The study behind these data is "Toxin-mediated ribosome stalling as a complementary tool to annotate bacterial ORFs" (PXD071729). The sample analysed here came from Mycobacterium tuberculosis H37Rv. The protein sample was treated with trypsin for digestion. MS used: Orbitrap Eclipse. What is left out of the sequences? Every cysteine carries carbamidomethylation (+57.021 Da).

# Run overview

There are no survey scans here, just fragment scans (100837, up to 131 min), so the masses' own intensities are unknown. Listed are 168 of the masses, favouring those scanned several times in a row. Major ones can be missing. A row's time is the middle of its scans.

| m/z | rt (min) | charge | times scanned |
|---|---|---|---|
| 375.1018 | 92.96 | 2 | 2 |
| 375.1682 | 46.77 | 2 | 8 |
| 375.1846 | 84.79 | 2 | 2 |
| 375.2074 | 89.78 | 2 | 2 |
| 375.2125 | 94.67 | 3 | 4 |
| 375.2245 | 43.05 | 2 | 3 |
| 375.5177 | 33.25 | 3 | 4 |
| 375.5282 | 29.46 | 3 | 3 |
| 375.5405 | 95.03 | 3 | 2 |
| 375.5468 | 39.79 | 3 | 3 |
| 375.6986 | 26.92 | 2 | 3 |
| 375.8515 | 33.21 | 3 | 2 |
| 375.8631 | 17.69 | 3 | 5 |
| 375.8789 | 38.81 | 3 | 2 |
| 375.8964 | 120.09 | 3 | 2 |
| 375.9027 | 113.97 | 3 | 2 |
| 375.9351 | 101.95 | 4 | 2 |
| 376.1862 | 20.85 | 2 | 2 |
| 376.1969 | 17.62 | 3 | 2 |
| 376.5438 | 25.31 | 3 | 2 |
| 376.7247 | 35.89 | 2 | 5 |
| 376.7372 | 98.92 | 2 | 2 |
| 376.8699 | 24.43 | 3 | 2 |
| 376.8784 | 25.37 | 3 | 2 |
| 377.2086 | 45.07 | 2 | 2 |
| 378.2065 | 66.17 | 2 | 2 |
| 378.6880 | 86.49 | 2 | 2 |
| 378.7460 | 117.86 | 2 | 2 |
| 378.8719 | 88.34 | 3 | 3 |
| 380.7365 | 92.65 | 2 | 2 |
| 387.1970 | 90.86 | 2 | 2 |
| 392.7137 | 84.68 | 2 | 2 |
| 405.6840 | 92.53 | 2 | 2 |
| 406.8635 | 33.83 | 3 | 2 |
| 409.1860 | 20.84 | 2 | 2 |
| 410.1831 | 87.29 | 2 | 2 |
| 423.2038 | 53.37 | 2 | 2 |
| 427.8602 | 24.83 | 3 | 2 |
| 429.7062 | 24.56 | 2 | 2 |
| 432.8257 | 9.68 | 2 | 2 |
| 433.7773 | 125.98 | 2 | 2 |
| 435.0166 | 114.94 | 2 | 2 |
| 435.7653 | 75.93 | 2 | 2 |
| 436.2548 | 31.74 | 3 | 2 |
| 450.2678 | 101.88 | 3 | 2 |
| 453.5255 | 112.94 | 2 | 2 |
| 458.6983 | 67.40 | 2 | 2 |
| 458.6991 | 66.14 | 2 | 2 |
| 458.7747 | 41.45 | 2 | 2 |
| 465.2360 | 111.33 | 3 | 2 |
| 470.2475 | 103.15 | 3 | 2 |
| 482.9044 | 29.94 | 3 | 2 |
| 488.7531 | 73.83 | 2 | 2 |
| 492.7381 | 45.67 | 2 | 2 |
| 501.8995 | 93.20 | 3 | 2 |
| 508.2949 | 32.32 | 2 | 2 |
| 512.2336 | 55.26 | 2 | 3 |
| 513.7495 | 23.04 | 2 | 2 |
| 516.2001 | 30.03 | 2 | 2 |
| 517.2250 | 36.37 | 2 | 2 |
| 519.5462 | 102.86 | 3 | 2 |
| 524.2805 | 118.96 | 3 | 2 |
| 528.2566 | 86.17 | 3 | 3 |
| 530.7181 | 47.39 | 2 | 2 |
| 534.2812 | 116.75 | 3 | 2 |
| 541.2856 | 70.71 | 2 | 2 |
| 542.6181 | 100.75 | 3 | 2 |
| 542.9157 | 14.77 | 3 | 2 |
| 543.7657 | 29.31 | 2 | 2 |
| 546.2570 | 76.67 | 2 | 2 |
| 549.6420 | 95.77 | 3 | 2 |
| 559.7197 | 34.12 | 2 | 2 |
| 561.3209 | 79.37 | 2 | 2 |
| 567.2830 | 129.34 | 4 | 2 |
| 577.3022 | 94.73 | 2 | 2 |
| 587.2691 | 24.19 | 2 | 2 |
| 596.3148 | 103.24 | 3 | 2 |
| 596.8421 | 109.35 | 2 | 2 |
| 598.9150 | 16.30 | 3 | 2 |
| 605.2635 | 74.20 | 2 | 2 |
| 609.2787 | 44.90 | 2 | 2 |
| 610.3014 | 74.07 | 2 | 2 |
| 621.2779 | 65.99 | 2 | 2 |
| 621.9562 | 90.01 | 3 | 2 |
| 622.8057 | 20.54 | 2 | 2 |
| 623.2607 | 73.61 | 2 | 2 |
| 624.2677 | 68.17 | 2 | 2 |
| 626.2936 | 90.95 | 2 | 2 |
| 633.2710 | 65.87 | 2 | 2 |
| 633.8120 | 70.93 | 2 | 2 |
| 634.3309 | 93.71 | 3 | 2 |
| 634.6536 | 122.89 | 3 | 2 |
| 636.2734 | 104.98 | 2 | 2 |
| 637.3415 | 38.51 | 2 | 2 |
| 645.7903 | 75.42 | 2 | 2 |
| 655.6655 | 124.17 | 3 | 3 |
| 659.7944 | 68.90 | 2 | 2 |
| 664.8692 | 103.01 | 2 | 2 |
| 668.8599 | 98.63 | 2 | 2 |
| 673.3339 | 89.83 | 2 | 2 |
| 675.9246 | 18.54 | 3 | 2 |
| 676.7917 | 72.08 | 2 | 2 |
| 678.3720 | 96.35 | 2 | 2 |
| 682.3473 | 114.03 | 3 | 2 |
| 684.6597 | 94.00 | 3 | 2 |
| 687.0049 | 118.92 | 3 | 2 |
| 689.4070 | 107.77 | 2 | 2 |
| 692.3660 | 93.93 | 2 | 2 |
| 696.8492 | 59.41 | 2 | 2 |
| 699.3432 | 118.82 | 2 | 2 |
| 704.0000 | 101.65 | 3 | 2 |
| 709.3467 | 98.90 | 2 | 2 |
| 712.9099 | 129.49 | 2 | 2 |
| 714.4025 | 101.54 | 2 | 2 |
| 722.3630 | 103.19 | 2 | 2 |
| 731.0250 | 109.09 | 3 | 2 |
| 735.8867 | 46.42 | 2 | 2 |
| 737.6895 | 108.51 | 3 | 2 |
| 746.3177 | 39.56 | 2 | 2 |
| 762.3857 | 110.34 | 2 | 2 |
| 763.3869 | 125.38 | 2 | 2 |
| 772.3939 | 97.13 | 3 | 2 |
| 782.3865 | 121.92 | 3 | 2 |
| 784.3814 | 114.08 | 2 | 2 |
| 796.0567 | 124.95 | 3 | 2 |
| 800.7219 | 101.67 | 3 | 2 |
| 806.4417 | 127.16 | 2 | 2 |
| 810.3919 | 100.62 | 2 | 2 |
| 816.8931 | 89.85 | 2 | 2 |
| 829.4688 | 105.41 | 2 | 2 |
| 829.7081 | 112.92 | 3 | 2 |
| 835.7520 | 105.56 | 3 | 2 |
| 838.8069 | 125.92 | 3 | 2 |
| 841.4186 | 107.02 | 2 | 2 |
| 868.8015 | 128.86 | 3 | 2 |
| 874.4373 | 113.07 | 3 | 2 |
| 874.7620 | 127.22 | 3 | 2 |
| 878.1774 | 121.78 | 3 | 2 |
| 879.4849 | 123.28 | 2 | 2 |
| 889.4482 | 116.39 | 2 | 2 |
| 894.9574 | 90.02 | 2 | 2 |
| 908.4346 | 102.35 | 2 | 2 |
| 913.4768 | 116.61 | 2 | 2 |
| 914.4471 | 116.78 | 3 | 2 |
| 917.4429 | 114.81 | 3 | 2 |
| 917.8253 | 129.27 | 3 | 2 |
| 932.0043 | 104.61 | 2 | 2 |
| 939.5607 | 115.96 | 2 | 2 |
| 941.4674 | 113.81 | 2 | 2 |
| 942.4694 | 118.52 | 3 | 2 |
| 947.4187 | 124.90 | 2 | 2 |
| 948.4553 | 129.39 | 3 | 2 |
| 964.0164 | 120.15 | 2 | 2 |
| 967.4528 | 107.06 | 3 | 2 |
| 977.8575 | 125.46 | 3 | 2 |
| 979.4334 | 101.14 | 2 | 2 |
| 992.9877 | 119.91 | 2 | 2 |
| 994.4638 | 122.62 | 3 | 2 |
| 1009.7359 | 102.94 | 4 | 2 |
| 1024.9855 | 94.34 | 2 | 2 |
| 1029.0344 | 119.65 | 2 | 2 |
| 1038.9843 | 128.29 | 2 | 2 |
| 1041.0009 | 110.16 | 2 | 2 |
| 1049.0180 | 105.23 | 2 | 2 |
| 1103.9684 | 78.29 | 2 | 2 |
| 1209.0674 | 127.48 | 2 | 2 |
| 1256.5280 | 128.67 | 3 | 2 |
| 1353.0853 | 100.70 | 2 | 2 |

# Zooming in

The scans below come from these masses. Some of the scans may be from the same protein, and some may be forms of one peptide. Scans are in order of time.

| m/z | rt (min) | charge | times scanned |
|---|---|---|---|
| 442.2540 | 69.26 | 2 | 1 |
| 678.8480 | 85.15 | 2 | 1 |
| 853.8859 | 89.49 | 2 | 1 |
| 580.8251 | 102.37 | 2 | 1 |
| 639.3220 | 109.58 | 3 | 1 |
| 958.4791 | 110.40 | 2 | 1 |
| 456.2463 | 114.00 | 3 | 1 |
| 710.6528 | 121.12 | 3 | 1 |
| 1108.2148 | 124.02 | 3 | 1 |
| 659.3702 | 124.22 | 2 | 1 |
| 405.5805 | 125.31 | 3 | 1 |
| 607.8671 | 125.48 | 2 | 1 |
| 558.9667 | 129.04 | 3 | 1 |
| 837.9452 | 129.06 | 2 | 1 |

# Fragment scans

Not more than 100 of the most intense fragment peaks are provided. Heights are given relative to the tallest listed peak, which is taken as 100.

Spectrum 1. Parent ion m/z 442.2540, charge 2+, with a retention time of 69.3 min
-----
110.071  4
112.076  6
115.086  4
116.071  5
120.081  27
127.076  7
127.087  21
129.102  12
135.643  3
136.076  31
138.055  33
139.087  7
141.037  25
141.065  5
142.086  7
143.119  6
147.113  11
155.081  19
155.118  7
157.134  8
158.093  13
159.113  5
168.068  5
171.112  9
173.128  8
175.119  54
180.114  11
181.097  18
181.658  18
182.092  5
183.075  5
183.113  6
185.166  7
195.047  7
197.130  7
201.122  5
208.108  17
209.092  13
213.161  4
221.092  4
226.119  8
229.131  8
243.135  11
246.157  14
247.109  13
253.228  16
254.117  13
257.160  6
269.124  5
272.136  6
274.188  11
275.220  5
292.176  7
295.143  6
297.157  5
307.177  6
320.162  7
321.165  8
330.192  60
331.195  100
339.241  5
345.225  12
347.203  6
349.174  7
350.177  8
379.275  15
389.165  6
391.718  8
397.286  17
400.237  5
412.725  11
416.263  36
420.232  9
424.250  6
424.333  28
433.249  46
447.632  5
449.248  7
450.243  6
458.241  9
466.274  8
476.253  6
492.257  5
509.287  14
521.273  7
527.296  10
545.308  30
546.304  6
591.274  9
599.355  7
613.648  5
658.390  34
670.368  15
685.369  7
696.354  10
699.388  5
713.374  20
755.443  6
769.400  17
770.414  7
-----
Annotation:
* 158.093 = y1-NH3
* 175.119 = y1
* 208.108 = b2-H2O
* 209.092 = b2-NH3
* 226.119 = b2
* 229.131 = y2-NH3
* 246.157 = y2
* 345.225 = y3
* 416.263 = y4
* 433.249 = p-H2O++
* 521.273 = b5-H2O
* 527.296 = y5-H2O
* 545.308 = y5
* 658.390 = y6
* 755.443 = y7
Potential peptides:
* QPLEAVAR (prob. 99%)
From: NYN domain-containing protein (Rv0207c, P96389)

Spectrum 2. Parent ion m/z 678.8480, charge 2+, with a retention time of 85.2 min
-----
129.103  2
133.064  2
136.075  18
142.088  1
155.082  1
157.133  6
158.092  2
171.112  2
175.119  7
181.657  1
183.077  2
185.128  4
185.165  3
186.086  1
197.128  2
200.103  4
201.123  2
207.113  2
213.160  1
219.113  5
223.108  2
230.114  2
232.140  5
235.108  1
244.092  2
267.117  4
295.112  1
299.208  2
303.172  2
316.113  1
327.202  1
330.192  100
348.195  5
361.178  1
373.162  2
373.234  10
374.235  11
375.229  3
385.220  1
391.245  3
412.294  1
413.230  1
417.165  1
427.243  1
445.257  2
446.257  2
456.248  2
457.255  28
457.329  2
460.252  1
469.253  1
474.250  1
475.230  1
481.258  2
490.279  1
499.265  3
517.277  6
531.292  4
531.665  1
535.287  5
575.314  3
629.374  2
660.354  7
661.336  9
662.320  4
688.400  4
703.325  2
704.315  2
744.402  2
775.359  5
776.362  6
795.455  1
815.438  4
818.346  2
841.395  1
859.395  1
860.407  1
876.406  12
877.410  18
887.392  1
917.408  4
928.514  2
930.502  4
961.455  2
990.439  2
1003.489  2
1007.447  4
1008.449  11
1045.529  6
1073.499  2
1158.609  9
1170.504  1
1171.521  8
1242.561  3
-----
Annotation:
* 158.092 = a2
* 175.119 = y1
* 186.086 = b2
* 456.248 = y9-NH3++
* 629.374 = y6
* 744.402 = y7
* 815.438 = y8
* 928.514 = y9
Potential peptides:
* NADQLADQAAALR (prob. 90%)
From: Uncharacterized oxidoreductase Rv2073c (Rv2073c, P9WGR3) (or a close relative)
Probably mixed in: LAYMTDEAVEGR/2 at m/z 677.82, with b2 185.128, y2 232.140, y4 460.252, y5 531.292, y7 775.359, y8 876.406, y9 1007.447, y10 1170.504

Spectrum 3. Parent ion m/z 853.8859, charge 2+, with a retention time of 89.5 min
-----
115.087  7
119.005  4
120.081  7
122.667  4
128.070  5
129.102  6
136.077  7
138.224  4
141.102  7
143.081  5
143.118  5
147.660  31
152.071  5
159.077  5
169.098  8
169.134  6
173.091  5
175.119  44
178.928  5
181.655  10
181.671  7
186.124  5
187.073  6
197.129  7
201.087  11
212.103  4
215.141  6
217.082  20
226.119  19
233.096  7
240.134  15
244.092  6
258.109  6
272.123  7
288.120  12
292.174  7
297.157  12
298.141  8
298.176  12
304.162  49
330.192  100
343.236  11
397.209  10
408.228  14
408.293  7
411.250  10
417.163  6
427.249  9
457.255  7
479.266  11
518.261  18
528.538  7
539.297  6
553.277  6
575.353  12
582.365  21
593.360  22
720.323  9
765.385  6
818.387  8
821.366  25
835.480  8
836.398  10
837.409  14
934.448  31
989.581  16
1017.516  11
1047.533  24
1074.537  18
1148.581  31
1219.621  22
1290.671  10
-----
Annotation: none made
Potential peptides: unassigned
Several fragments fit a peptide of similar m/z: TDAEAATLITSDVDER/2 at m/z 853.91, with y1 175.119, b2 217.082, b3 288.120, y2 304.162, b4 417.163, y7 821.366, y8 934.448, y9 1047.533, b11 1074.537, y10 1148.581, y11 1219.621

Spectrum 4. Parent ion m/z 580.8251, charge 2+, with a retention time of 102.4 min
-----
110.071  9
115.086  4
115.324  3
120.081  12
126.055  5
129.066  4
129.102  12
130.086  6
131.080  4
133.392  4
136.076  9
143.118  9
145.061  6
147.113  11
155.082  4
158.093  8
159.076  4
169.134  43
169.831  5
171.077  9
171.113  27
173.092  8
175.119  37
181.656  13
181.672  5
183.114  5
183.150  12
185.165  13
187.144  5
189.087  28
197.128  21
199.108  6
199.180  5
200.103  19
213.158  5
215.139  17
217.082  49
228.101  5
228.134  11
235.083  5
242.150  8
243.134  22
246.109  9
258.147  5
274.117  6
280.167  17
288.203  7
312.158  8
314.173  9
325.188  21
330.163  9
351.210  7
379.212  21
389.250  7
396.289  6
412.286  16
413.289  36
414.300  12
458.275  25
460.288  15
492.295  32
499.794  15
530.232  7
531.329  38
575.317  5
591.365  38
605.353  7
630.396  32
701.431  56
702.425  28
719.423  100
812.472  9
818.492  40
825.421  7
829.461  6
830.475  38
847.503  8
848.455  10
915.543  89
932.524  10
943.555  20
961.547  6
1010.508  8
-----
Annotation:
* 120.081 = immonium F
* 145.061 = b2
* 158.093 = y1-NH3
* 175.119 = y1
* 228.101 = b3-H2O
* 246.109 = b3
* 325.188 = internal PVQ
* 379.212 = y3
* 458.275 = y8++
* 492.295 = y4
* 499.794 = y9-H2O++
* 591.365 = y5
* 719.423 = y6
* 818.492 = y7
* 915.543 = y8
Potential peptides:
* SGTPVQVLGFR (prob. 99%)
From: NYN domain-containing protein (Rv0207c, P96389)

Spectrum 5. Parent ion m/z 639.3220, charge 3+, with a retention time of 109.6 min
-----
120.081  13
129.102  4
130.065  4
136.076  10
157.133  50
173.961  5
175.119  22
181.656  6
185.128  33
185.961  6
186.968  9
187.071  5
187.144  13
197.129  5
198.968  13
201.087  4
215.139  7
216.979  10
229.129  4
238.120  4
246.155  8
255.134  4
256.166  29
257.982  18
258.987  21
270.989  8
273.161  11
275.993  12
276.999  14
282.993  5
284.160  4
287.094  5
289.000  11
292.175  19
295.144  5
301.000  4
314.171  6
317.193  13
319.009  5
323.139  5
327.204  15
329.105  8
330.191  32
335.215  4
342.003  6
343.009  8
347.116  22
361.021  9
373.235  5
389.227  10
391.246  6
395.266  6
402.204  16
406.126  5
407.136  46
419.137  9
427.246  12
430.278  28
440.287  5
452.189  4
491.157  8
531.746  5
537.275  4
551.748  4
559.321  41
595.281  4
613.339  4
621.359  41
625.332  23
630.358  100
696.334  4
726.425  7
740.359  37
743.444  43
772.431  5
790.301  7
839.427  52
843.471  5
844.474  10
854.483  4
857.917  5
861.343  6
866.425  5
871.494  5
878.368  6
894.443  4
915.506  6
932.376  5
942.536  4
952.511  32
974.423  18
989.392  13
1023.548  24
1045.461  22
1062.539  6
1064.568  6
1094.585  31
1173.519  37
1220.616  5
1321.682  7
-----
Annotation:
* 136.076 = immonium Y
* 157.133 = a2
* 175.119 = y1
* 185.128 = b2
* 229.129 = y2-NH3
* 246.155 = y2
* 314.171 = internal IAE
* 317.193 = y3
* 427.246 = y8-H2O++
* 430.278 = y4
* 559.321 = y5
* 595.281 = b6
* 613.339 = y6-NH3
* 630.358 = y6
* 696.334 = b7
* 726.425 = y7-NH3
* 743.444 = y7
* 854.483 = y8-NH3
* 857.917 = y16-NH3++
* 866.425 = y16++
* 871.494 = y8
* 942.536 = y9
* 974.423 = b9
* 1045.461 = b10
* 1173.519 = b11
* 1220.616 = y11
* 1321.682 = y12
Potential peptides:
* ALSEGHTYDAQIAELAAR (prob. 99%)
From: Transaldolase (tal, P9WG33)
Probably mixed in: ALAALVDYTVSR/2 at m/z 639.86, with b3 256.166, b4 327.204, b5 440.287, y5 625.332, y6 740.359, y7 839.427, y8 952.511, y9 1023.548, y10 1094.585

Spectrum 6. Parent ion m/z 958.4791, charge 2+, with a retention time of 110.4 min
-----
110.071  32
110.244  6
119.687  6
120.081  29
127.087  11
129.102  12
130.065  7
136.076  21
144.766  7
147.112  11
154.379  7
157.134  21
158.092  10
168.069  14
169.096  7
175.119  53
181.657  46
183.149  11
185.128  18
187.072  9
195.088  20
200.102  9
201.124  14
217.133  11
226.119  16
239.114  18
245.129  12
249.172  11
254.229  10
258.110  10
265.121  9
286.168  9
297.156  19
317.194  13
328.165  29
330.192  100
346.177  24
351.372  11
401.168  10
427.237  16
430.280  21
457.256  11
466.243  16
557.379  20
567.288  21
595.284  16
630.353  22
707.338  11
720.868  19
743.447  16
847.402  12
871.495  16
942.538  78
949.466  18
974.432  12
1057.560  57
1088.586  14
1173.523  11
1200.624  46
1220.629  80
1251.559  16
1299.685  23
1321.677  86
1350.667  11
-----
Same neutral mass as scan 5, at another charge. Recurring here: scan 5's y3, y4, y6, y7, y8, y9, y11 and y12.
Annotation:
* 110.071 = immonium H
* 136.076 = immonium Y
* 157.134 = a2
* 158.092 = y1-NH3
* 175.119 = y1
* 185.128 = b2
* 187.072 = internal EG
* 195.088 = internal GH
* 200.102 = internal AQ
* 201.124 = internal LS
* 239.114 = internal HT
* 265.121 = internal TY
* 317.194 = y3
* 430.280 = y4
* 567.288 = a6
* 595.284 = b6
* 630.353 = y6
* 720.868 = y13-H2O++
* 743.447 = y7
* 871.495 = y8
* 942.538 = y9
* 949.466 = p-H2O++
* 974.432 = b9
* 1057.560 = y10
* 1173.523 = b11
* 1220.629 = y11
* 1321.677 = y12
Potential peptides:
* ALSEGHTYDAQIAELAAR (prob. 99%)
From: Transaldolase (tal, P9WG33)

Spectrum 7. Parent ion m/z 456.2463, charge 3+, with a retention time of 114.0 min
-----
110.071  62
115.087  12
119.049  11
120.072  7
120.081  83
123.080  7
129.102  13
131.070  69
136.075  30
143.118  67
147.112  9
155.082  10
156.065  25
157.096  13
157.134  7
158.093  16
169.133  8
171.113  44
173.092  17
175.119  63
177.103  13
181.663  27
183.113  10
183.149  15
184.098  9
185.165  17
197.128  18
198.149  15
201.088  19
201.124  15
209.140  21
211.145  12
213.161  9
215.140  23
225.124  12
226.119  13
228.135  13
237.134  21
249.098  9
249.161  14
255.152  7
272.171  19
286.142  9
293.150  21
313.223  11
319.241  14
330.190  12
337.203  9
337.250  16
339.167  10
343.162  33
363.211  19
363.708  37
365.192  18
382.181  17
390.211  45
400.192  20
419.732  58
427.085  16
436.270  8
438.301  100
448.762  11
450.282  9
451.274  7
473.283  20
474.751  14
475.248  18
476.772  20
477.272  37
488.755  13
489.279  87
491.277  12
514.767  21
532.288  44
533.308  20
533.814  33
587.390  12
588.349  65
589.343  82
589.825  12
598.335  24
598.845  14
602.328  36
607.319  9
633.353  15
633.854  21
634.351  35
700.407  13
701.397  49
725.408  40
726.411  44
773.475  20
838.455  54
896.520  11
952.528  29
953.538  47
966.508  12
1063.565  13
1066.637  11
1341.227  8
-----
Annotation:
* 110.071 = immonium H
* 120.081 = immonium F
* 129.102 = a2
* 157.096 = b2
* 158.093 = y1-NH3
* 175.119 = y1
* 293.150 = y5-NH3++
* 343.162 = internal VEN
* 365.192 = internal QHV
* 419.732 = y7++
* 473.283 = y4
* 474.751 = y8-H2O++
* 475.248 = y8-NH3++
* 532.288 = y9++
* 602.328 = y5
* 701.397 = y6
* 838.455 = y7
* 966.508 = y8
* 1063.565 = y9
Potential peptides:
* VGFPQHVENALR (prob. 99%)
From: PGL/p-HBAD biosynthesis rhamnosyltransferase (Rv2962c, P9WN09)

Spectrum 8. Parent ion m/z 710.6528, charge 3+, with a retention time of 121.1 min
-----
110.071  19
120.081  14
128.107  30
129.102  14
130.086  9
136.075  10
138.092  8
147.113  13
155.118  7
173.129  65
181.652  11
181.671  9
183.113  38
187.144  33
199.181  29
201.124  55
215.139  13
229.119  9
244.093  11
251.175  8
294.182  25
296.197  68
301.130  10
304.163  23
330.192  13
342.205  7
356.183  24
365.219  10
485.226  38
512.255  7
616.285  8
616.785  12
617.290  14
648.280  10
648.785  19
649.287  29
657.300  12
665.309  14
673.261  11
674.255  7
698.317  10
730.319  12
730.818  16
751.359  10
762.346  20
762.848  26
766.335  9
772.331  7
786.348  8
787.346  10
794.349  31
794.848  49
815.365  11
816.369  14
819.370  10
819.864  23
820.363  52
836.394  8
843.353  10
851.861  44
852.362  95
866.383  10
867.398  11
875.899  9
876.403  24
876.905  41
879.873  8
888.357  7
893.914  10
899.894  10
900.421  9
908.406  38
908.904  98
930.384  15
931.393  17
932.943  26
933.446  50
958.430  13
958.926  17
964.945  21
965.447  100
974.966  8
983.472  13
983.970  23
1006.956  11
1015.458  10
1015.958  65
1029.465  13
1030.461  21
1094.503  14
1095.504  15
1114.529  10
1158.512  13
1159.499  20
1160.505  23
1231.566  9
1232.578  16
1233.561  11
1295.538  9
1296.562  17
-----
Annotation:
* 110.071 = immonium H
* 304.163 = y2
* 836.394 = y14++
* 893.914 = y15++
* 958.430 = y16++
* 958.926 = y16++ 13C
Potential peptides:
* VDEDSDVDRDMLAHIDER (prob. 90%)
From: NYN domain-containing protein (Rv0207c, P96389)
Probably mixed in: VTLLDGAYHEVDSSEM[Oxidation]AFK/3 at m/z 710.00, with y1 147.113, b2 201.124, y2 294.182, y3 365.219, y4 512.255, y7 815.365, y9 1029.465

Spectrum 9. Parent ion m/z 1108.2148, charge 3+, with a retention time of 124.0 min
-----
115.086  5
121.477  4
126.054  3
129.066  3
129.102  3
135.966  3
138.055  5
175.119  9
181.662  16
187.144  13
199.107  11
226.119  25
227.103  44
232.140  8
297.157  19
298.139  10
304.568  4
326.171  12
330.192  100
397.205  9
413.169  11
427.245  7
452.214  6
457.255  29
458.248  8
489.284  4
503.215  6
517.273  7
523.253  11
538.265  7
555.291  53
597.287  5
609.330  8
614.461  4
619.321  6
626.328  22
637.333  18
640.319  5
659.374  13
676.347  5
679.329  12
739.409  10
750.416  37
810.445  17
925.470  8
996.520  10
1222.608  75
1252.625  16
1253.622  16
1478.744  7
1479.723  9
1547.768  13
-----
Annotation:
* 175.119 = y1
* 187.144 = a2
* 199.107 = internal PE-CO
* 226.119 = internal PQ
* 227.103 = internal PE
* 232.140 = y2
* 297.157 = internal PQA
* 298.139 = internal APE
* 326.171 = internal PEV
* 413.169 = internal PEAD
* 452.214 = internal PEPQ
* 503.215 = internal PEFE
* 523.253 = internal PEPQA
* 538.265 = y5-NH3
* 555.291 = y5
* 597.287 = internal PEADAI
* 619.321 = b6-H2O
* 626.328 = y6
* 637.333 = b6
* 739.409 = y7
* 750.416 = b7
* 810.445 = y8
* 925.470 = y9
* 996.520 = y10
* 1222.608 = y12
* 1252.625 = b11
* 1253.622 = b11 13C
* 1478.744 = b13
* 1547.768 = y15
Potential peptides:
* TIADVHLPEFEPEPQAPEVPEADAIAPPEGR picked at isotope +1 (prob. 90%)
From: Signal recognition particle receptor FtsY (ftsY, P9WGD9)

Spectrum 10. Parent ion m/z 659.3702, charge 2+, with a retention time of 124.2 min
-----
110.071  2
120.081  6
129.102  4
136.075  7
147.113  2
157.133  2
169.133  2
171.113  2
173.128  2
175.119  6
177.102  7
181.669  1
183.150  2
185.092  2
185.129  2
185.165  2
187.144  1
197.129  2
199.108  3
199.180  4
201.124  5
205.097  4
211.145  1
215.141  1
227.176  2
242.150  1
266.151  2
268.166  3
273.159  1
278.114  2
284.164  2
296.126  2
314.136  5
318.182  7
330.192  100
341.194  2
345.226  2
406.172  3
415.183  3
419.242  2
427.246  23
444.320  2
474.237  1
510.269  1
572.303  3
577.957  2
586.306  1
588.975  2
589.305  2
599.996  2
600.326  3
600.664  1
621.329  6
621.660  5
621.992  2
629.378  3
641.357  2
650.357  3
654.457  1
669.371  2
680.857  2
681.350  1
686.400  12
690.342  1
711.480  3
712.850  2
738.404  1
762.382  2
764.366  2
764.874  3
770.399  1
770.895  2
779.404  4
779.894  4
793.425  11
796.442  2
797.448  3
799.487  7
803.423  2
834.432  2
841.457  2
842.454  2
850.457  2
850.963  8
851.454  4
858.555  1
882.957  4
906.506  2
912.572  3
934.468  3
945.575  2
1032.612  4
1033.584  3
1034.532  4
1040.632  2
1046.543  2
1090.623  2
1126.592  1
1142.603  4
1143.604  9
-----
Annotation:
* 120.081 = immonium F
* 136.075 = immonium Y
* 175.119 = y1
* 278.114 = b2
* 406.172 = b3
* 419.242 = y3
* 629.378 = y5
* 650.357 = p-H2O++
* 669.371 = y6-NH3
* 686.400 = y6
* 799.487 = y7
* 912.572 = y8
* 1040.632 = y9
* 1126.592 = b10-NH3
* 1143.604 = b10
Potential peptides:
* YNQLLGPLPFR (prob. 99%)
From: PGL/p-HBAD biosynthesis rhamnosyltransferase (Rv2962c, P9WN09)
Probably mixed in: GFIVPTDTPGFTANTIGHK/3 at m/z 658.34, with y1 147.113, b2 205.097, b3 318.182, y3 341.194, y8 841.457, y11 1142.603

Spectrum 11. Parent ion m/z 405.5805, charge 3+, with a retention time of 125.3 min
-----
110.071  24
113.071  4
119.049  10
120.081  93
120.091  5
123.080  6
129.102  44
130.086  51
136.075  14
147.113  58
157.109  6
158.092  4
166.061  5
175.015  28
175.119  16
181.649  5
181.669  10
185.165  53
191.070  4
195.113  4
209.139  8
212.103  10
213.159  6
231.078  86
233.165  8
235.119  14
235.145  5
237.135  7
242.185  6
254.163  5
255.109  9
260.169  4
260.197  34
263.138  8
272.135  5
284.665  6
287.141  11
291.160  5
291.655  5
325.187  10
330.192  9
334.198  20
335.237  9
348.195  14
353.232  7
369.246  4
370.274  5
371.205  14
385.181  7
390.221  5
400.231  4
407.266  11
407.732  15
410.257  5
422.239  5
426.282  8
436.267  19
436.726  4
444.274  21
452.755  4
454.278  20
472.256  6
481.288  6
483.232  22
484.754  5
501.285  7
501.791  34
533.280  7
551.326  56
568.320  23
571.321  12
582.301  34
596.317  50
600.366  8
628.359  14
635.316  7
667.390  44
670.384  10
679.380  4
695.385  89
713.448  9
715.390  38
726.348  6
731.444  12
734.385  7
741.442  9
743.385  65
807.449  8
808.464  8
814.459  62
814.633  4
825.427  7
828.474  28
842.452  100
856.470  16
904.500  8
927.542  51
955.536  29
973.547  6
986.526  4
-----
Annotation:
* 120.081 = immonium F
* 129.102 = y1-H2O
* 130.086 = y1-NH3
* 147.113 = y1
* 185.165 = a2
* 213.159 = b2
* 242.185 = y2-H2O
* 260.197 = y2
* 325.187 = internal PNL
* 348.195 = b6++
* 371.205 = internal VDR
* 407.266 = y3
* 444.274 = y7++
* 472.256 = internal PNLF
* 481.288 = internal RPNL
* 483.232 = internal DRPN
* 501.791 = y8++
* 551.326 = y9++
* 667.390 = a6
* 695.385 = b6
* 731.444 = y6
* 808.464 = b7
* 927.542 = a8
* 955.536 = b8
Potential peptides:
* IVDRPNLFIK (prob. 99%)
From: Transaldolase (tal, P9WG33)

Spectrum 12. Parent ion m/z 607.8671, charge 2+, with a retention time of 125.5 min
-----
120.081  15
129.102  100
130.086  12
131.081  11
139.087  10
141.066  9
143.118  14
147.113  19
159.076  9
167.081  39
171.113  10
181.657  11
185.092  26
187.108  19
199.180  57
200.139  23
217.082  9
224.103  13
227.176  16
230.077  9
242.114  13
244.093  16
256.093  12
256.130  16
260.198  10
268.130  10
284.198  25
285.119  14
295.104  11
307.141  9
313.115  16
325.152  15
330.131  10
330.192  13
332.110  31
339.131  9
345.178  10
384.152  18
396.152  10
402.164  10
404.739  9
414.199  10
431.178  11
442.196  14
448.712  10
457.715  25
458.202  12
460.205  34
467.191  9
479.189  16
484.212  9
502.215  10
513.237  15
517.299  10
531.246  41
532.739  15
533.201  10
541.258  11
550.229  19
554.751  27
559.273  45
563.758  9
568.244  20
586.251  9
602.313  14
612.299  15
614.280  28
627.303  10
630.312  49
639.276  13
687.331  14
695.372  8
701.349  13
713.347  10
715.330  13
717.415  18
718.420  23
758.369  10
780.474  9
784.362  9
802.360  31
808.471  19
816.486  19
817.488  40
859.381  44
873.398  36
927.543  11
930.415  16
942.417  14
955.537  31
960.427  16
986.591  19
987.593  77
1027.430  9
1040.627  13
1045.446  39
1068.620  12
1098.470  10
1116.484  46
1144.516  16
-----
Same neutral mass as scan 11, at another charge and at about the same time. The peaks in common include scan 11's b7, b8, y1 and y2.
Annotation:
* 120.081 = immonium F
* 129.102 = y1-H2O
* 130.086 = y1-NH3
* 147.113 = y1
* 260.198 = y2
* 404.739 = b7++
* 780.474 = a7
* 808.471 = b7
* 927.543 = a8
* 955.537 = b8
* 1040.627 = a9
* 1068.620 = b9
Potential peptides:
* IVDRPNLFIK (prob. 90%)
From: Transaldolase (tal, P9WG33)
Probably mixed in: LIGIVSIGDVVK/2 at m/z 606.88, with b2 227.176, b3 284.198, y5 517.299, y7 717.415, y8 816.486, y10 986.591

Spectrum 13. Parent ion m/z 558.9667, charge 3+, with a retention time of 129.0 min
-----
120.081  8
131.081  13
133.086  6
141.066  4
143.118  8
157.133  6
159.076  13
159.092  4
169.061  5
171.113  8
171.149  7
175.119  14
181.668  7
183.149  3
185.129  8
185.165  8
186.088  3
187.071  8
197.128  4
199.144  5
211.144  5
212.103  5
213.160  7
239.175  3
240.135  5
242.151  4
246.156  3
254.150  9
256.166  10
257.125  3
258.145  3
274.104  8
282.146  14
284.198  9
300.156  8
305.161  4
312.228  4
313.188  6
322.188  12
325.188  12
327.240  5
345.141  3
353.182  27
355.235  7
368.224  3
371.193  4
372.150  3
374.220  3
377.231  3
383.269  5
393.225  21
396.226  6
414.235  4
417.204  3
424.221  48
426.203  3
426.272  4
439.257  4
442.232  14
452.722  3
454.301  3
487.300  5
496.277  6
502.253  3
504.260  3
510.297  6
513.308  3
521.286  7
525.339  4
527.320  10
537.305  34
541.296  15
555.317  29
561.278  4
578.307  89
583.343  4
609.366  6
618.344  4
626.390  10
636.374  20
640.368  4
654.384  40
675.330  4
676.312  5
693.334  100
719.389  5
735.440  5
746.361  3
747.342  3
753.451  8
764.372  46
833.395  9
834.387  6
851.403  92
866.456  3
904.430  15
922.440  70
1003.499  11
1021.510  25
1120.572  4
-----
Annotation:
* 120.081 = immonium F
* 143.118 = internal GL-CO
* 157.133 = internal LA-CO
* 159.076 = a2
* 169.061 = b2-H2O
* 171.113 = internal GL
* 171.149 = internal VV-CO
* 175.119 = y1
* 185.129 = internal LA
* 185.165 = internal LV-CO
* 186.088 = internal GQ
* 187.071 = b2
* 199.144 = internal VV
* 213.160 = internal LV
* 240.135 = internal VAS-H2O
* 242.151 = internal GLA
* 256.166 = internal LAA
* 257.125 = internal GQA
* 258.145 = internal VAS
* 274.104 = internal SAD
* 282.146 = b3-H2O
* 284.198 = internal ALV
* 300.156 = b3
* 305.161 = y2-NH3
* 312.228 = internal LVV
* 313.188 = internal GLAA
* 322.188 = y2
* 345.141 = internal ASAD
* 353.182 = b4-H2O
* 355.235 = internal AALV
* 371.193 = b4
* 372.150 = internal ADGQ
* 383.269 = internal ALVV
* 393.225 = y3
* 414.235 = a5
* 417.204 = y8-H2O++
* 424.221 = b5-H2O
* 426.203 = y8++
* 442.232 = b5
* 452.722 = y9-H2O++
* 502.253 = y10-H2O++
* 504.260 = y4-NH3
* 521.286 = y4
* 527.320 = a6
* 537.305 = b6-H2O
* 555.317 = b6
* 561.278 = y5-NH3
* 578.307 = y5
* 626.390 = a7
* 636.374 = b7-H2O
* 654.384 = b7
* 675.330 = y6-H2O
* 676.312 = y6-NH3
* 693.334 = y6
* 735.440 = b8-H2O
* 746.361 = y7-H2O
* 747.342 = y7-NH3
* 753.451 = b8
* 764.372 = y7
* 833.395 = y8-H2O
* 851.403 = y8
* 904.430 = y9-H2O
* 922.440 = y9
* 1003.499 = y10-H2O
* 1021.510 = y10
* 1120.572 = y11
Potential peptides:
* EGLAALVVASADGQAFR (prob. 99%)
From: NYN domain-containing protein (Rv0207c, P96389)

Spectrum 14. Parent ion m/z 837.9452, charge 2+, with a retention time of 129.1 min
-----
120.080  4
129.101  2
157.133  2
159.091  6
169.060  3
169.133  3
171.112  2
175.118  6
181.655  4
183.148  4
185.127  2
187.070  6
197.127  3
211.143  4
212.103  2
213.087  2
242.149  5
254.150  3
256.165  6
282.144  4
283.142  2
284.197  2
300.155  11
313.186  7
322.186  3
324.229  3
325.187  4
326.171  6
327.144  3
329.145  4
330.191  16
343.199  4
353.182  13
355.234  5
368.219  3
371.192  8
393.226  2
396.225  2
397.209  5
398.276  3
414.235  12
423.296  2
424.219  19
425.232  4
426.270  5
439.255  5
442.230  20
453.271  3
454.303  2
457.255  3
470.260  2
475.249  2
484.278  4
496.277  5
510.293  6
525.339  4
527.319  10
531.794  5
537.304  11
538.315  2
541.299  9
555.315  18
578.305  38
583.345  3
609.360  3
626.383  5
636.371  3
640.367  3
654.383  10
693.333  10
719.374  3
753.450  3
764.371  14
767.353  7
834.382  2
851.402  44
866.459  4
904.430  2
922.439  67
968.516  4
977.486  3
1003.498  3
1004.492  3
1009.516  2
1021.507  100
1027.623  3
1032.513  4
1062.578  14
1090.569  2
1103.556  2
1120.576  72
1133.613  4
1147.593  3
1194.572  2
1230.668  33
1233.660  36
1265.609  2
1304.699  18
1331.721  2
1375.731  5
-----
The same neutral mass as scan 13, at another charge and at about the same time. Recurring here: that scan's y3, y5, y6, y7, y8, y9, y10 and y11.
Annotation:
* 120.080 = immonium F
* 157.133 = internal LA-CO
* 169.060 = b2-H2O
* 171.112 = internal GL
* 175.118 = y1
* 185.127 = internal LA
* 187.070 = b2
* 242.149 = internal GLA
* 256.165 = internal LAA
* 282.144 = b3-H2O
* 284.197 = internal ALV
* 300.155 = b3
* 313.186 = internal GLAA
* 322.186 = y2
* 343.199 = a4
* 353.182 = b4-H2O
* 355.234 = internal AALV
* 371.192 = b4
* 393.226 = y3
* 414.235 = a5
* 424.219 = b5-H2O
* 442.230 = b5
* 527.319 = a6
* 537.304 = b6-H2O
* 555.315 = b6
* 578.305 = y5
* 636.371 = b7-H2O
* 654.383 = b7
* 693.333 = y6
* 753.450 = b8
* 764.371 = y7
* 834.382 = y8-NH3
* 851.402 = y8
* 904.430 = y9-H2O
* 922.439 = y9
* 1003.498 = y10-H2O
* 1004.492 = y10-H2O 13C
* 1021.507 = y10
* 1103.556 = y11-NH3
* 1120.576 = y11
* 1233.660 = y12
* 1304.699 = y13
* 1375.731 = y14
Potential peptides:
* EGLAALVVASADGQAFR (prob. 99%)
From: NYN domain-containing protein (Rv0207c, P96389)

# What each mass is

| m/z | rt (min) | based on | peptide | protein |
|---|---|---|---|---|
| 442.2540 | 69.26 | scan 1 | QPLEAVAR | NYN domain-containing protein (P96389) |
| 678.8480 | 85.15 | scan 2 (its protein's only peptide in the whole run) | NADQLADQAAALR | Rv2073c (or a close relative) (rests on one peptide) |
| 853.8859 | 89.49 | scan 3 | unassigned | - |
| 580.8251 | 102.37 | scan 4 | SGTPVQVLGFR | NYN domain-containing protein (P96389) |
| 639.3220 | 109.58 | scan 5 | ALSEGHTYDAQIAELAAR | tal |
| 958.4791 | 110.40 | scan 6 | ALSEGHTYDAQIAELAAR | tal |
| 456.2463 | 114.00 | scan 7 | VGFPQHVENALR | Rv2962c |
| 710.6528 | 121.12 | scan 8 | VDEDSDVDRDMLAHIDER | NYN domain-containing protein (P96389) |
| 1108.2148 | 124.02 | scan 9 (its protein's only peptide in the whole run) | TIADVHLPEFEPEPQAPEVPEADAIAPPEGR picked at isotope +1 | ftsY (rests on one peptide) |
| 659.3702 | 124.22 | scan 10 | YNQLLGPLPFR | Rv2962c |
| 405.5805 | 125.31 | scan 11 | IVDRPNLFIK | tal |
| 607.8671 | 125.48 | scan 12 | IVDRPNLFIK | tal |
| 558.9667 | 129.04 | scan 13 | EGLAALVVASADGQAFR | NYN domain-containing protein (P96389) |
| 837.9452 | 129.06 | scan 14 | EGLAALVVASADGQAFR | NYN domain-containing protein (P96389) |

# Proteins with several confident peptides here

- Scans 1, 4, 8, 13 and 14: 4 peptides of NYN domain-containing protein (Rv0207c, P96389). These scans cover residues 130-147 and 150-185 of its 242 residues.
- Scans 5, 6, 11 and 12: 2 peptides of Transaldolase (tal, P9WG33). These scans cover residues 55-72 and 134-143 of its 373 residues.
- Scans 7 and 10: 2 peptides of PGL/p-HBAD biosynthesis rhamnosyltransferase (Rv2962c, P9WN09). These scans cover residues 82-92 and 425-436 of its 449 residues.